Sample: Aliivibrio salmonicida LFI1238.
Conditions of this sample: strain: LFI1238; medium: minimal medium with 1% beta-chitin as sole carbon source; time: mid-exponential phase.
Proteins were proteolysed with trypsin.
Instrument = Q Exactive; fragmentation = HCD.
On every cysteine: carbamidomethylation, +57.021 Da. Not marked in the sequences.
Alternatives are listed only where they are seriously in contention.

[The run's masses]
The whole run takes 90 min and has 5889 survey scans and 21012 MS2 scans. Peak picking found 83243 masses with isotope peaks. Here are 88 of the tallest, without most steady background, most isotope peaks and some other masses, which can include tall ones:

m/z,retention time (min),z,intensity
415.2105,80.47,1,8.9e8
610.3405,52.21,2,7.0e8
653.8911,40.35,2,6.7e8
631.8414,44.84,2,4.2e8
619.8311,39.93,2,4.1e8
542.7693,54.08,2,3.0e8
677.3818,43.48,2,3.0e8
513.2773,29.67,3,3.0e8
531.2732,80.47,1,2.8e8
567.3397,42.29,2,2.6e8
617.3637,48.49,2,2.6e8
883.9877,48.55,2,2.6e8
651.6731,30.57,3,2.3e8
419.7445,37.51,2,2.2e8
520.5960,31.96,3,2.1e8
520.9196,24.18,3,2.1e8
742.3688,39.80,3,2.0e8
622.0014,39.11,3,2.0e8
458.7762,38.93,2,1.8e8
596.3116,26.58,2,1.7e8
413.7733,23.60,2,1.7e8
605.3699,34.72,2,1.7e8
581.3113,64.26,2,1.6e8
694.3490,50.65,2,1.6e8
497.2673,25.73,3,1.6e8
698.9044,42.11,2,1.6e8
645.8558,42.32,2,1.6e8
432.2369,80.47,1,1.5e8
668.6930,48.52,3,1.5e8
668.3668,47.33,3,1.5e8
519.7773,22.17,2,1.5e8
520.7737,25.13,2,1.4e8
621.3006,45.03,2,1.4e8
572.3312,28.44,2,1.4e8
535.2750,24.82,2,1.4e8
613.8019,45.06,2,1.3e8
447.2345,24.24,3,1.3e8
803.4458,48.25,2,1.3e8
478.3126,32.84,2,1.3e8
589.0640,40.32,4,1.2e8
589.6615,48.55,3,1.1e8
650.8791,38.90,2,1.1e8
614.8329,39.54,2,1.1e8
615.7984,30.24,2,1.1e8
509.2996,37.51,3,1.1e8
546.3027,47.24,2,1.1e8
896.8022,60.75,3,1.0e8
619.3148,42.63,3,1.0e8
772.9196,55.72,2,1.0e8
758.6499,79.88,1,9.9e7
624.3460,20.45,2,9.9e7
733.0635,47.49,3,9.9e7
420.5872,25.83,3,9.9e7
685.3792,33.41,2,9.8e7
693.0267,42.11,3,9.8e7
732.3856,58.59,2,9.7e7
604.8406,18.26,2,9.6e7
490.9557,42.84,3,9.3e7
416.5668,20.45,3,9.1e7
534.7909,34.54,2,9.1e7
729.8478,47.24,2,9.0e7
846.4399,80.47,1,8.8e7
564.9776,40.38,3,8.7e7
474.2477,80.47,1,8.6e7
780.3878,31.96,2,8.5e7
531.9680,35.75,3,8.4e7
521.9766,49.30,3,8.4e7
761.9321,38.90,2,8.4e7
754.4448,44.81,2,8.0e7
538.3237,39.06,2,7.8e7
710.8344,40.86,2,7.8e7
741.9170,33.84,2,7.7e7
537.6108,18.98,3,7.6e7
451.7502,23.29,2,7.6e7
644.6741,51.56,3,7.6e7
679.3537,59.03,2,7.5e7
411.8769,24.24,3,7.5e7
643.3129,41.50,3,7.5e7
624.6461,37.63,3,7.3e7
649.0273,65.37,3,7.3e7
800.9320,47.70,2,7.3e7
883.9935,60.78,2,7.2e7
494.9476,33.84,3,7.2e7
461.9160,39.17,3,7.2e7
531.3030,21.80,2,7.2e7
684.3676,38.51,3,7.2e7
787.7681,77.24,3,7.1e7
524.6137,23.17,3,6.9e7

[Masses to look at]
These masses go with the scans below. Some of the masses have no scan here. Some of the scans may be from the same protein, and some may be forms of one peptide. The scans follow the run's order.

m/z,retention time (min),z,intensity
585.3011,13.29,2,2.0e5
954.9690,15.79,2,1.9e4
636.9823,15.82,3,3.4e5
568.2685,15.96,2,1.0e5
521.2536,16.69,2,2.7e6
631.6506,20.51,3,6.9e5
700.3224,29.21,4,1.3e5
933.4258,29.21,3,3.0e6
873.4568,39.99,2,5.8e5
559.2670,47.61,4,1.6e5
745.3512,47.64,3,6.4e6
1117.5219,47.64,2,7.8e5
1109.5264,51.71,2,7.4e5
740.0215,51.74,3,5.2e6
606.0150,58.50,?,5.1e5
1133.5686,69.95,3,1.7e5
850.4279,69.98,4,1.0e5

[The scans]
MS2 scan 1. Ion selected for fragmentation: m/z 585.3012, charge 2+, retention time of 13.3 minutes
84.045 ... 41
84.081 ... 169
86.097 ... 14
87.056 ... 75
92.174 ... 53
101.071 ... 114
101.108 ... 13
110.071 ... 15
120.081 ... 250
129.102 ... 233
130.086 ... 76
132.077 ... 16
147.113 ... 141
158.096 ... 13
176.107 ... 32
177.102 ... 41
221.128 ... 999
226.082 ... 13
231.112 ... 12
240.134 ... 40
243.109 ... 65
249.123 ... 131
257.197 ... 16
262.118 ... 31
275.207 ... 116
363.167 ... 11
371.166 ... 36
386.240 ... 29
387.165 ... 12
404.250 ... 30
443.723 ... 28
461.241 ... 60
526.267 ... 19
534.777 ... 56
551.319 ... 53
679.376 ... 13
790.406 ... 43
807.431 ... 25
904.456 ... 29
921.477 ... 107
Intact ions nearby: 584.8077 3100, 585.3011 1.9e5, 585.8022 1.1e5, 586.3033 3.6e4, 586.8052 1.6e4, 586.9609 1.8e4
Assigned peaks: [(147.113, "y(1) +K"), (275.207, "y(2) +K"), (404.250, "y(3) +E"), (551.319, "y(4) +F"), (679.376, "y(5) +Q"), (807.431, "y(6) +Q"), (921.477, "y(7) +N"), (461.241, "y(7)²⁺"), (534.777, "y(8)²⁺ +F"), (249.123, "b(2) +TF"), (363.167, "b(3) +N"), (129.102, "y(1)-H2O"), (130.086, "y(1)-NH3"), (257.197, "y(2)-H2O"), (386.240, "y(3)-H2O"), (790.406, "y(6)-NH3"), (904.456, "y(7)-NH3"), (526.267, "y(8)-NH3²⁺"), (231.112, "b(2)-H2O"), (221.128, "a(2)"), (243.109, "internal NQ"), (262.118, "internal FN"), (371.166, "internal NQQ"), (84.045, "Imm-E-H2O"), (84.081, "Imm-K-NH3"), (87.056, "Imm-N"), (101.071, "Imm-Q"), (101.108, "Imm-K"), (120.081, "Imm-F")]
Peptide call: TFNQQFEKK 99%
Protein: Bifunctional purine biosynthesis protein PurH (purH, B6ENA8)

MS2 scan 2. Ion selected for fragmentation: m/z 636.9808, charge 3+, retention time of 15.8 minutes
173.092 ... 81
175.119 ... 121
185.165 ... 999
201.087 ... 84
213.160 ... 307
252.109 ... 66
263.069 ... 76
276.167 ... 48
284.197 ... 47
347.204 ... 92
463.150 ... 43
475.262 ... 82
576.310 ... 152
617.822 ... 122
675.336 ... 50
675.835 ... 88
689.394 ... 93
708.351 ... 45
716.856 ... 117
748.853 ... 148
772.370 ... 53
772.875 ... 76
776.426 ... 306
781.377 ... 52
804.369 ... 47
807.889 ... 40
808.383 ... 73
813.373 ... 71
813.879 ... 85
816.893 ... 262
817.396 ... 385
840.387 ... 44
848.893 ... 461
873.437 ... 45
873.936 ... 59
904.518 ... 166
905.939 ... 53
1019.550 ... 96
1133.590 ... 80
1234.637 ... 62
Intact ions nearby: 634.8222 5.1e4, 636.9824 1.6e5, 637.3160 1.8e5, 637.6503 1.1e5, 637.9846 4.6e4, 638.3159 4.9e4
Assigned peaks: [(175.119, "y(1) +R"), (276.167, "y(2) +T"), (347.204, "y(3) +A"), (475.262, "y(4) +Q"), (576.310, "y(5) +T"), (689.394, "y(6) +L"), (776.426, "y(7) +S"), (904.518, "y(8) +K"), (1019.550, "y(9) +D"), (1133.590, "y(10) +N"), (1234.637, "y(11) +T"), (617.822, "y(11)²⁺"), (675.336, "y(12)²⁺ +D"), (748.853, "y(13)²⁺ +M(ox)"), (813.373, "y(14)²⁺ +E"), (848.893, "y(15)²⁺ +A"), (213.160, "b(2) +VI"), (284.197, "b(3) +A"), (817.396, "b(15)²⁺"), (716.856, "y(13)-CH4SO²⁺"), (781.377, "y(14)-CH4SO²⁺"), (804.369, "y(14)-H2O²⁺"), (816.893, "y(15)-CH4SO²⁺"), (840.387, "y(15)-NH3²⁺"), (808.383, "b(15)-H2O²⁺"), (185.165, "a(2)"), (173.092, "internal AT"), (201.087, "internal AE"), (263.069, "internal M(ox)D"), (463.150, "internal AEM(ox)D"), (813.879, "y(14)²⁺ M+1")]
Peptide call: VIAEM(ox)DTNDKSLTQATR 99%
Protein: Bifunctional purine biosynthesis protein PurH (purH, B6ENA8)

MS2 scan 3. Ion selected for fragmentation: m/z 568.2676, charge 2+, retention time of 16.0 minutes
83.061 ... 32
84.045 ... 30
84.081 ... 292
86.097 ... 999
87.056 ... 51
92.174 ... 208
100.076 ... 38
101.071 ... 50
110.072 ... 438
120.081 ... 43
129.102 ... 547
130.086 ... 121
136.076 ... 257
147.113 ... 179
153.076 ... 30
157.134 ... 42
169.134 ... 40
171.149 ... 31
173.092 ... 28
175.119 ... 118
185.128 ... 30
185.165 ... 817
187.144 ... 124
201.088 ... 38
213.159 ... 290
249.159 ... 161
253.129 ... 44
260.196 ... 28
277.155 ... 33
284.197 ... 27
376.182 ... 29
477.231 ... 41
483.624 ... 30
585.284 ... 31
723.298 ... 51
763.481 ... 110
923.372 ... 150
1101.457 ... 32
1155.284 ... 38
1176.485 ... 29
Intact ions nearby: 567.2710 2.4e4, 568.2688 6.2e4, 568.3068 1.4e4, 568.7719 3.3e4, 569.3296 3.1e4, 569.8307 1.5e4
Assigned peaks: [(147.113, "y(1) +K"), (376.182, "y(3) +ND"), (477.231, "y(4) +T"), (723.298, "y(6) +MD"), (923.372, "y(8) +AE"), (213.159, "b(2) +VI"), (284.197, "b(3) +A"), (129.102, "y(1)-H2O"), (130.086, "y(1)-NH3"), (185.165, "a(2)"), (157.134, "internal IA-CO"), (173.092, "internal AE-CO"), (185.128, "internal IA"), (201.088, "internal AE"), (84.045, "Imm-E-H2O"), (84.081, "Imm-K-NH3"), (86.097, "Imm-L/I"), (87.056, "Imm-N")]
Peptide call: VIAEMDTNDK 99%
Protein: Bifunctional purine biosynthesis protein PurH (purH, B6ENA8)

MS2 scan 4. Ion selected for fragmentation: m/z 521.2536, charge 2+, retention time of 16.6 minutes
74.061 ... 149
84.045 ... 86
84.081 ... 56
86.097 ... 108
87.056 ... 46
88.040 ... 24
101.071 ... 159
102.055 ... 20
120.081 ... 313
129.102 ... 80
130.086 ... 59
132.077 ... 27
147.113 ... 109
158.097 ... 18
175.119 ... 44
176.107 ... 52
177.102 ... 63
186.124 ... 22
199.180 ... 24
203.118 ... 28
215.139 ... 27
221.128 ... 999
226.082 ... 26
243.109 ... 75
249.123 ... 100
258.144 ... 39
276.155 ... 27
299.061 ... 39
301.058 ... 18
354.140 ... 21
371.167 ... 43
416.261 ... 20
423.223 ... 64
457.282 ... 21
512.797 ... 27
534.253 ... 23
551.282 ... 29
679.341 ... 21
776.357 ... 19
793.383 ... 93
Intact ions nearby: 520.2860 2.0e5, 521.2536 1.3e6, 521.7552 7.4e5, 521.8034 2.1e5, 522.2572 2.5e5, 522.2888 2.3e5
Compared with scan 1, the neutral mass is about 128.10 Da lighter. Shared peaks include scan 1's b(2) and y(1). Moved by the same mass: that scan's y(3) to 276.155 (y(2) here), y(4) to 423.223 (y(3) here), y(5) to 551.282 (y(4) here), y(6) to 679.341 (y(5) here), y(7) to 793.383 (y(6) here).
Assigned peaks: [(147.113, "y(1) +K"), (276.155, "y(2) +E"), (423.223, "y(3) +F"), (551.282, "y(4) +Q"), (679.341, "y(5) +Q"), (793.383, "y(6) +N"), (249.123, "b(2) +TF"), (129.102, "y(1)-H2O"), (130.086, "y(1)-NH3"), (258.144, "y(2)-H2O"), (534.253, "y(4)-NH3"), (776.357, "y(6)-NH3"), (74.061, "a(1)"), (221.128, "a(2)"), (243.109, "internal NQ"), (371.167, "internal NQQ"), (84.045, "Imm-E-H2O"), (84.081, "Imm-K-NH3"), (87.056, "Imm-N"), (101.071, "Imm-Q"), (102.055, "Imm-E"), (120.081, "Imm-F")]
Peptide call: TFNQQFEK 99%
Protein: Bifunctional purine biosynthesis protein PurH (purH, B6ENA8)

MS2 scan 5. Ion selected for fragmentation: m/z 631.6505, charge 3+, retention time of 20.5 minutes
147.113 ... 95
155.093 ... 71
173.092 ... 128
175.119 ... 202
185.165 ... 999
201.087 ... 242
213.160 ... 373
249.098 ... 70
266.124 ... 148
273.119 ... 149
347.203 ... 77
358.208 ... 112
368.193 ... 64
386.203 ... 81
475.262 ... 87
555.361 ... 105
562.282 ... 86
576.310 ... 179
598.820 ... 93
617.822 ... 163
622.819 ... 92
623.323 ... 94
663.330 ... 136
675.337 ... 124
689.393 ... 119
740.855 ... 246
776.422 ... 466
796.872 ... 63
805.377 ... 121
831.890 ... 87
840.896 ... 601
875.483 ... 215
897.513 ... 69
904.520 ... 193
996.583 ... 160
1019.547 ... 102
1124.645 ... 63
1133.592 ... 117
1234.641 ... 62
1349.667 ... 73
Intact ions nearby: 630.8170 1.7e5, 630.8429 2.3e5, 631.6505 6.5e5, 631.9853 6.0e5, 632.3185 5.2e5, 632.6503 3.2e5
Against scan 2, this peptide measures about 15.99 Da lighter. Recurring here: scan 2's y(6), y(7), y(8), y(9), y(10), y(11), y(11)²⁺ and y(12)²⁺. Moved by the same mass, divided by the ion's charge: scan 2's y(13)²⁺ to 740.855, y(14)²⁺ to 805.377, y(15)²⁺ to 840.896.
Assigned peaks: [(175.119, "y(1) +R"), (347.203, "y(3) +AT"), (475.262, "y(4) +Q"), (576.310, "y(5) +T"), (689.393, "y(6) +L"), (776.422, "y(7) +S"), (904.520, "y(8) +K"), (1019.547, "y(9) +D"), (1133.592, "y(10) +N"), (1234.641, "y(11) +T"), (617.822, "y(11)²⁺"), (1349.667, "y(12) +D"), (675.337, "y(12)²⁺"), (740.855, "y(13)²⁺ +M"), (805.377, "y(14)²⁺ +E"), (840.896, "y(15)²⁺ +A"), (213.160, "b(2) +VI"), (796.872, "y(14)-NH3²⁺"), (831.890, "y(15)-H2O²⁺"), (185.165, "a(2)"), (173.092, "internal AT"), (201.087, "internal AE")]
Peptide call: VIAEMDTNDKSLTQATR 99%
Protein: Bifunctional purine biosynthesis protein PurH (purH, B6ENA8)
Another precursor seems to contribute: SAGGIVLTGSAAEK/2 at m/z 630.84, with y(1) 147.113, b(4) 273.119, b(5) 386.203, y(6) 562.282, y(7) 663.330, y(9) 875.483

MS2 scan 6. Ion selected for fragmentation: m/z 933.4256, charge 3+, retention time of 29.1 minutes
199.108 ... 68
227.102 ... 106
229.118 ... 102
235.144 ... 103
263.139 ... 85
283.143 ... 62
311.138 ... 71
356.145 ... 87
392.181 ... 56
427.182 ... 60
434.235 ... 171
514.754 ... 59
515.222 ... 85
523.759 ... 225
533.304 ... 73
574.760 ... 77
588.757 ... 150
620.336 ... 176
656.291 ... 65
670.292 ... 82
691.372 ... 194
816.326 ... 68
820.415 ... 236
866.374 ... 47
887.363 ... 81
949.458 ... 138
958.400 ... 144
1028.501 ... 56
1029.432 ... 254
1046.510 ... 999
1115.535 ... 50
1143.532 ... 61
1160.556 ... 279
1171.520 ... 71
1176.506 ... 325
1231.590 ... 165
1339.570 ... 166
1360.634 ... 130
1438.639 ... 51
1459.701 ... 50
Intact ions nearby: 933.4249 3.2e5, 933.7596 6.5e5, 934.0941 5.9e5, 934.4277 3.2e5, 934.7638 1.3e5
Assigned peaks: [(434.235, "y(4)"), (533.304, "y(5) +V"), (620.336, "y(6) +S"), (691.372, "y(7) +A"), (820.415, "y(8) +E"), (949.458, "y(9) +E"), (1046.510, "y(10) +P"), (523.759, "y(10)²⁺"), (1160.556, "y(11) +N"), (1231.590, "y(12) +A"), (1360.634, "y(13) +E"), (1459.701, "y(14) +V"), (816.326, "b(7)"), (887.363, "b(8) +A"), (958.400, "b(9) +A"), (1029.432, "b(10) +A"), (515.222, "b(10)²⁺"), (1176.506, "b(11) +F"), (588.757, "b(11)²⁺"), (1339.570, "b(12) +Y"), (670.292, "b(12)²⁺"), (1438.639, "b(13) +V"), (1028.501, "y(10)-H2O"), (514.754, "y(10)-H2O²⁺"), (1143.532, "y(11)-NH3"), (1115.535, "y(21)-H2O²⁺"), (199.108, "internal PE-CO"), (227.102, "internal PE"), (229.118, "internal VE"), (235.144, "internal YV-CO"), (263.139, "internal YV"), (283.143, "internal FY-CO"), (311.138, "internal FY"), (356.145, "internal PEE"), (392.181, "internal YVE"), (427.182, "internal PEEA")]
Peptide call: YGENSHQAAAFYVEANPEEASVSTAR 99%
Protein: Bifunctional purine biosynthesis protein PurH (purH, B6ENA8)

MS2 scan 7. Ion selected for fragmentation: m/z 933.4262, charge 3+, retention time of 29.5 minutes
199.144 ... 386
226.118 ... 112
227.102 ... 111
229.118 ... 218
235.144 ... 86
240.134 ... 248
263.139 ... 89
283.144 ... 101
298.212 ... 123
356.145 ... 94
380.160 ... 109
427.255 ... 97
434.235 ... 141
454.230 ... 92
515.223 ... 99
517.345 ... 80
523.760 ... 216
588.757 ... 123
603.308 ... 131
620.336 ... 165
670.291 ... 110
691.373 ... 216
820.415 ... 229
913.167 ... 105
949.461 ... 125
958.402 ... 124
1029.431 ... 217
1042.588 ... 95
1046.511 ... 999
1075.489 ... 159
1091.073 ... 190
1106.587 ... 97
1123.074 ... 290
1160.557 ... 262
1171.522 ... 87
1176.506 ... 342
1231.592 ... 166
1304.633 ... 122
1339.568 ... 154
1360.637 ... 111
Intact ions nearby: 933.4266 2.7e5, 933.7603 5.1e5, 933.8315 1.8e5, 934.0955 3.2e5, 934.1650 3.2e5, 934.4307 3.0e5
The same precursor as scan 6 and at about the same time. The peaks in common include that scan's y(7), y(8), y(9), y(10), y(10)²⁺, y(11), y(12) and y(13).
Assigned peaks: [(434.235, "y(4)"), (620.336, "y(6) +SV"), (691.373, "y(7) +A"), (820.415, "y(8) +E"), (949.461, "y(9) +E"), (1046.511, "y(10) +P"), (523.760, "y(10)²⁺"), (1160.557, "y(11) +N"), (1231.592, "y(12) +A"), (1360.637, "y(13) +E"), (958.402, "b(9)"), (1029.431, "b(10) +A"), (515.223, "b(10)²⁺"), (1176.506, "b(11) +F"), (588.757, "b(11)²⁺"), (1339.568, "b(12) +Y"), (670.291, "b(12)²⁺"), (603.308, "y(6)-NH3"), (227.102, "internal PE"), (229.118, "internal VE"), (235.144, "internal YV-CO"), (263.139, "internal YV"), (356.145, "internal PEE")]
Peptide call: YGENSHQAAAFYVEANPEEASVSTAR 99%
Protein: Bifunctional purine biosynthesis protein PurH (purH, B6ENA8)

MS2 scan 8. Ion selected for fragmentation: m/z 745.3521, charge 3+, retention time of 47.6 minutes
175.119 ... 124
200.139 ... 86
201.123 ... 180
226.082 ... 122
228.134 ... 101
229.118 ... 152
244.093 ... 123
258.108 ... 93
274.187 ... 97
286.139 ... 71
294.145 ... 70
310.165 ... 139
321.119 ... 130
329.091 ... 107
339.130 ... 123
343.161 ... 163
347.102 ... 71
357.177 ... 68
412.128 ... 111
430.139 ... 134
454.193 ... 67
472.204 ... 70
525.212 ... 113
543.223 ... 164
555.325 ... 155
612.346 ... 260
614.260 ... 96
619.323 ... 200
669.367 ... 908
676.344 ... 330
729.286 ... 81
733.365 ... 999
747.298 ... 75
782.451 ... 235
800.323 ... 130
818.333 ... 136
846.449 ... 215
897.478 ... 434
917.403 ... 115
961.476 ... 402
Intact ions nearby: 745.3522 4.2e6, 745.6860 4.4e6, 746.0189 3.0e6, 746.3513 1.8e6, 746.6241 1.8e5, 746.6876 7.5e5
Assigned peaks: [(175.119, "y(1) +R"), (274.187, "y(2) +V"), (619.323, "y(5) +PTM(ox)"), (310.165, "y(5)²⁺"), (676.344, "y(6) +G"), (733.365, "y(7) +G"), (846.449, "y(8) +I"), (961.476, "y(9) +D"), (347.102, "b(3) +EGC"), (747.298, "b(7)"), (818.333, "b(8) +A"), (917.403, "b(9) +V"), (555.325, "y(5)-CH4SO"), (612.346, "y(6)-CH4SO"), (669.367, "y(7)-CH4SO"), (782.451, "y(8)-CH4SO"), (897.478, "y(9)-CH4SO"), (329.091, "b(3)-H2O"), (430.139, "b(4)-H2O"), (543.223, "b(5)-H2O"), (614.260, "b(6)-H2O"), (729.286, "b(7)-H2O"), (800.323, "b(8)-H2O"), (200.139, "internal NI-CO"), (201.123, "internal VE-CO"), (226.082, "internal EN-H2O"), (228.134, "internal NI"), (229.118, "internal VE"), (244.093, "internal EN"), (258.108, "internal ADA"), (286.139, "internal DAV"), (343.161, "internal VEN"), (357.177, "internal ENI"), (472.204, "internal ENID")]
Peptide call: EGCTLADAVENIDIGGPTM(ox)VR 99%
Protein: Bifunctional purine biosynthesis protein PurH (purH, B6ENA8)

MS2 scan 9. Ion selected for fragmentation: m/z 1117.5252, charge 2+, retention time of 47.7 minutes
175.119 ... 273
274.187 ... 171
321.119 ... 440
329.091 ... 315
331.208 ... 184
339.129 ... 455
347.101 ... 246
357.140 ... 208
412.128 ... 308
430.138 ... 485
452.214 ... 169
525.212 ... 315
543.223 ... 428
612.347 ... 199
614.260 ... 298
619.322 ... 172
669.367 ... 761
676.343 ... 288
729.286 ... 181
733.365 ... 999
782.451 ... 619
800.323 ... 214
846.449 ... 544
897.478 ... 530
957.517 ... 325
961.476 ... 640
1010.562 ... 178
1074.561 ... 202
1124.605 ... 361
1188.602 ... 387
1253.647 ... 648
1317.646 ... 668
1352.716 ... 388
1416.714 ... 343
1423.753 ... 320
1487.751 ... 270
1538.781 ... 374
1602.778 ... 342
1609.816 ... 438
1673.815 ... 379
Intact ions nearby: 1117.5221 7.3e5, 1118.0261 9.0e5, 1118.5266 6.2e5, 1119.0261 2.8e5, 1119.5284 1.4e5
The same neutral mass as scan 8, in a different charge state and at about the same time. The peaks in common include that scan's b(3), y(1), y(2), y(5), y(6), y(7), y(8) and y(9).
Assigned peaks: [(175.119, "y(1) +R"), (274.187, "y(2) +V"), (619.322, "y(5) +PTM(ox)"), (676.343, "y(6) +G"), (733.365, "y(7) +G"), (846.449, "y(8) +I"), (961.476, "y(9) +D"), (1074.561, "y(10) +I"), (1188.602, "y(11) +N"), (1317.646, "y(12) +E"), (1416.714, "y(13) +V"), (1487.751, "y(14) +A"), (1602.778, "y(15) +D"), (1673.815, "y(16) +A"), (347.101, "b(3) +EGC"), (612.347, "y(6)-CH4SO"), (669.367, "y(7)-CH4SO"), (782.451, "y(8)-CH4SO"), (897.478, "y(9)-CH4SO"), (1010.562, "y(10)-CH4SO"), (1124.605, "y(11)-CH4SO"), (1253.647, "y(12)-CH4SO"), (1352.716, "y(13)-CH4SO"), (1423.753, "y(14)-CH4SO"), (1538.781, "y(15)-CH4SO"), (1609.816, "y(16)-CH4SO"), (329.091, "b(3)-H2O"), (430.138, "b(4)-H2O"), (543.223, "b(5)-H2O"), (614.260, "b(6)-H2O"), (729.286, "b(7)-H2O"), (800.323, "b(8)-H2O")]
Peptide call: EGCTLADAVENIDIGGPTM(ox)VR 99%
Protein: Bifunctional purine biosynthesis protein PurH (purH, B6ENA8)

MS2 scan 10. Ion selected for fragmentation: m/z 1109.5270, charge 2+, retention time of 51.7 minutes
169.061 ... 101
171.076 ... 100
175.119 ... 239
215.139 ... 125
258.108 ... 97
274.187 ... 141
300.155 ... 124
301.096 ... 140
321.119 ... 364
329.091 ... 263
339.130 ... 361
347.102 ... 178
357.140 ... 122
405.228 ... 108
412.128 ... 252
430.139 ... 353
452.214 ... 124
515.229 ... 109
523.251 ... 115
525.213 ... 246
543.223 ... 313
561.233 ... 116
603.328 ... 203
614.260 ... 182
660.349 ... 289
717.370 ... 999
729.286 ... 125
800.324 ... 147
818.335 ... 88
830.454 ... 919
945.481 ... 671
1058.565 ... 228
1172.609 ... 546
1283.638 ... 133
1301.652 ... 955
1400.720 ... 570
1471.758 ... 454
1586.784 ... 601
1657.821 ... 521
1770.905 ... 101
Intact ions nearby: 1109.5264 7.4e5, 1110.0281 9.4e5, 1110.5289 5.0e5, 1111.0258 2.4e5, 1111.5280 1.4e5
Compared with scan 8, the neutral mass is about 16.00 Da lighter. Recurring here: scan 8's b(3), b(8), y(1) and y(2). Moved by the same mass: that scan's y(5) to 603.328, y(6) to 660.349, y(7) to 717.370, y(8) to 830.454, y(9) to 945.481.
Assigned peaks: [(175.119, "y(1) +R"), (274.187, "y(2) +V"), (405.228, "y(3) +M"), (603.328, "y(5) +PT"), (660.349, "y(6) +G"), (717.370, "y(7) +G"), (830.454, "y(8) +I"), (945.481, "y(9) +D"), (1058.565, "y(10) +I"), (1172.609, "y(11) +N"), (1301.652, "y(12) +E"), (1400.720, "y(13) +V"), (1471.758, "y(14) +A"), (1586.784, "y(15) +D"), (1657.821, "y(16) +A"), (1770.905, "y(17) +L"), (347.102, "b(3) +EGC"), (561.233, "b(5) +TL"), (818.335, "b(8) +ADA"), (1283.638, "y(12)-H2O"), (169.061, "b(2)-H2O"), (329.091, "b(3)-H2O"), (430.139, "b(4)-H2O"), (543.223, "b(5)-H2O"), (614.260, "b(6)-H2O"), (729.286, "b(7)-H2O"), (800.324, "b(8)-H2O"), (215.139, "internal TL"), (258.108, "internal ADA"), (300.155, "internal LAD")]
Peptide call: EGCTLADAVENIDIGGPTMVR 99%
Protein: Bifunctional purine biosynthesis protein PurH (purH, B6ENA8)

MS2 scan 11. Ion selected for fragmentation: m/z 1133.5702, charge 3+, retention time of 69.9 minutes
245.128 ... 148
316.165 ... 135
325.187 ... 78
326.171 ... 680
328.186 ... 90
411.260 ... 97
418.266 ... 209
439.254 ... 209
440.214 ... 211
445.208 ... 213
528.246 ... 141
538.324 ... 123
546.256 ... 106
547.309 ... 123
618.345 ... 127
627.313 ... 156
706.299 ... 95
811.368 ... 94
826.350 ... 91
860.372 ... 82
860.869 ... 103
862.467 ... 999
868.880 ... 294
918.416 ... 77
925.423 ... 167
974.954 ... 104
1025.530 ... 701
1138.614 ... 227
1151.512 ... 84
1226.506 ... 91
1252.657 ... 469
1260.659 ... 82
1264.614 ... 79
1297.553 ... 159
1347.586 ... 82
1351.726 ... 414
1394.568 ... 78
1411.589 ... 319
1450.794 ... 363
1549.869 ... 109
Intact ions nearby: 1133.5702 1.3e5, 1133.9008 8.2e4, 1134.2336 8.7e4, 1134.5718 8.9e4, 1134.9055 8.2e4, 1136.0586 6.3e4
Assigned peaks: [(418.266, "y(4)"), (547.309, "y(5) +E"), (618.345, "y(6) +A"), (862.467, "y(8) +PF"), (1025.530, "y(9) +Y"), (1138.614, "y(10) +L"), (1252.657, "y(11) +N"), (1351.726, "y(12) +V"), (1450.794, "y(13) +V"), (1549.869, "y(14) +V"), (1297.553, "b(12)"), (1411.589, "b(13) +N"), (706.299, "b(13)²⁺"), (811.368, "b(15)²⁺ +PI"), (868.880, "b(16)²⁺ +D"), (925.423, "b(17)²⁺ +I"), (974.954, "b(18)²⁺ +V"), (1347.586, "b(13)-CH4SO"), (1394.568, "b(13)-NH3"), (860.372, "b(16)-NH3²⁺"), (245.128, "internal PF"), (316.165, "internal PFA"), (325.187, "internal INP"), (326.171, "internal PID"), (328.186, "internal DIV"), (439.254, "internal PIDI"), (440.214, "internal NPID"), (445.208, "internal PFAE"), (538.324, "internal PIDIV"), (546.256, "internal PFAET"), (860.869, "b(16)-NH3²⁺ M+1")]
Peptide call: GQDDGIM(ox)EQHGINPIDIVVVNLYPFAETVAK 90%
Protein: Bifunctional purine biosynthesis protein PurH (purH, B6ENA8)

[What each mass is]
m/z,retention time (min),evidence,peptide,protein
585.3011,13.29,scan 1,TFNQQFEKK,purH
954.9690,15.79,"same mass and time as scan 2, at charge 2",VIAEM(ox)DTNDKSLTQATR,purH
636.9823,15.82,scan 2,VIAEM(ox)DTNDKSLTQATR,purH
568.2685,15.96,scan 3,VIAEMDTNDK,purH
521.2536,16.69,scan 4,TFNQQFEK,purH
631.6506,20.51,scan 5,VIAEMDTNDKSLTQATR,purH
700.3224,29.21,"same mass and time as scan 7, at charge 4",YGENSHQAAAFYVEANPEEASVSTAR,purH
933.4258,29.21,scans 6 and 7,YGENSHQAAAFYVEANPEEASVSTAR,purH
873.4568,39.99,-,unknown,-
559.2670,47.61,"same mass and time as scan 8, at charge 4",EGCTLADAVENIDIGGPTM(ox)VR,purH
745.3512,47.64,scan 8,EGCTLADAVENIDIGGPTM(ox)VR,purH
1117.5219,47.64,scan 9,EGCTLADAVENIDIGGPTM(ox)VR,purH
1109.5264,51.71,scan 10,EGCTLADAVENIDIGGPTMVR,purH
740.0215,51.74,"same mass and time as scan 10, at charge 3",EGCTLADAVENIDIGGPTMVR,purH
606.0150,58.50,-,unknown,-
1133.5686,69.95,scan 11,GQDDGIM(ox)EQHGINPIDIVVVNLYPFAETVAK,purH
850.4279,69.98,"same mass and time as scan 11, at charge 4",GQDDGIM(ox)EQHGINPIDIVVVNLYPFAETVAK,purH

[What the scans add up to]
- Scans 1, 2, 3, 4, 5, 6, 7, 8, 9, 10 and 11: 7 peptides of Bifunctional purine biosynthesis protein PurH (purH, B6ENA8). These scans cover residues 84-135, 156-172, 216-224 and 229-254 of its 530 residues.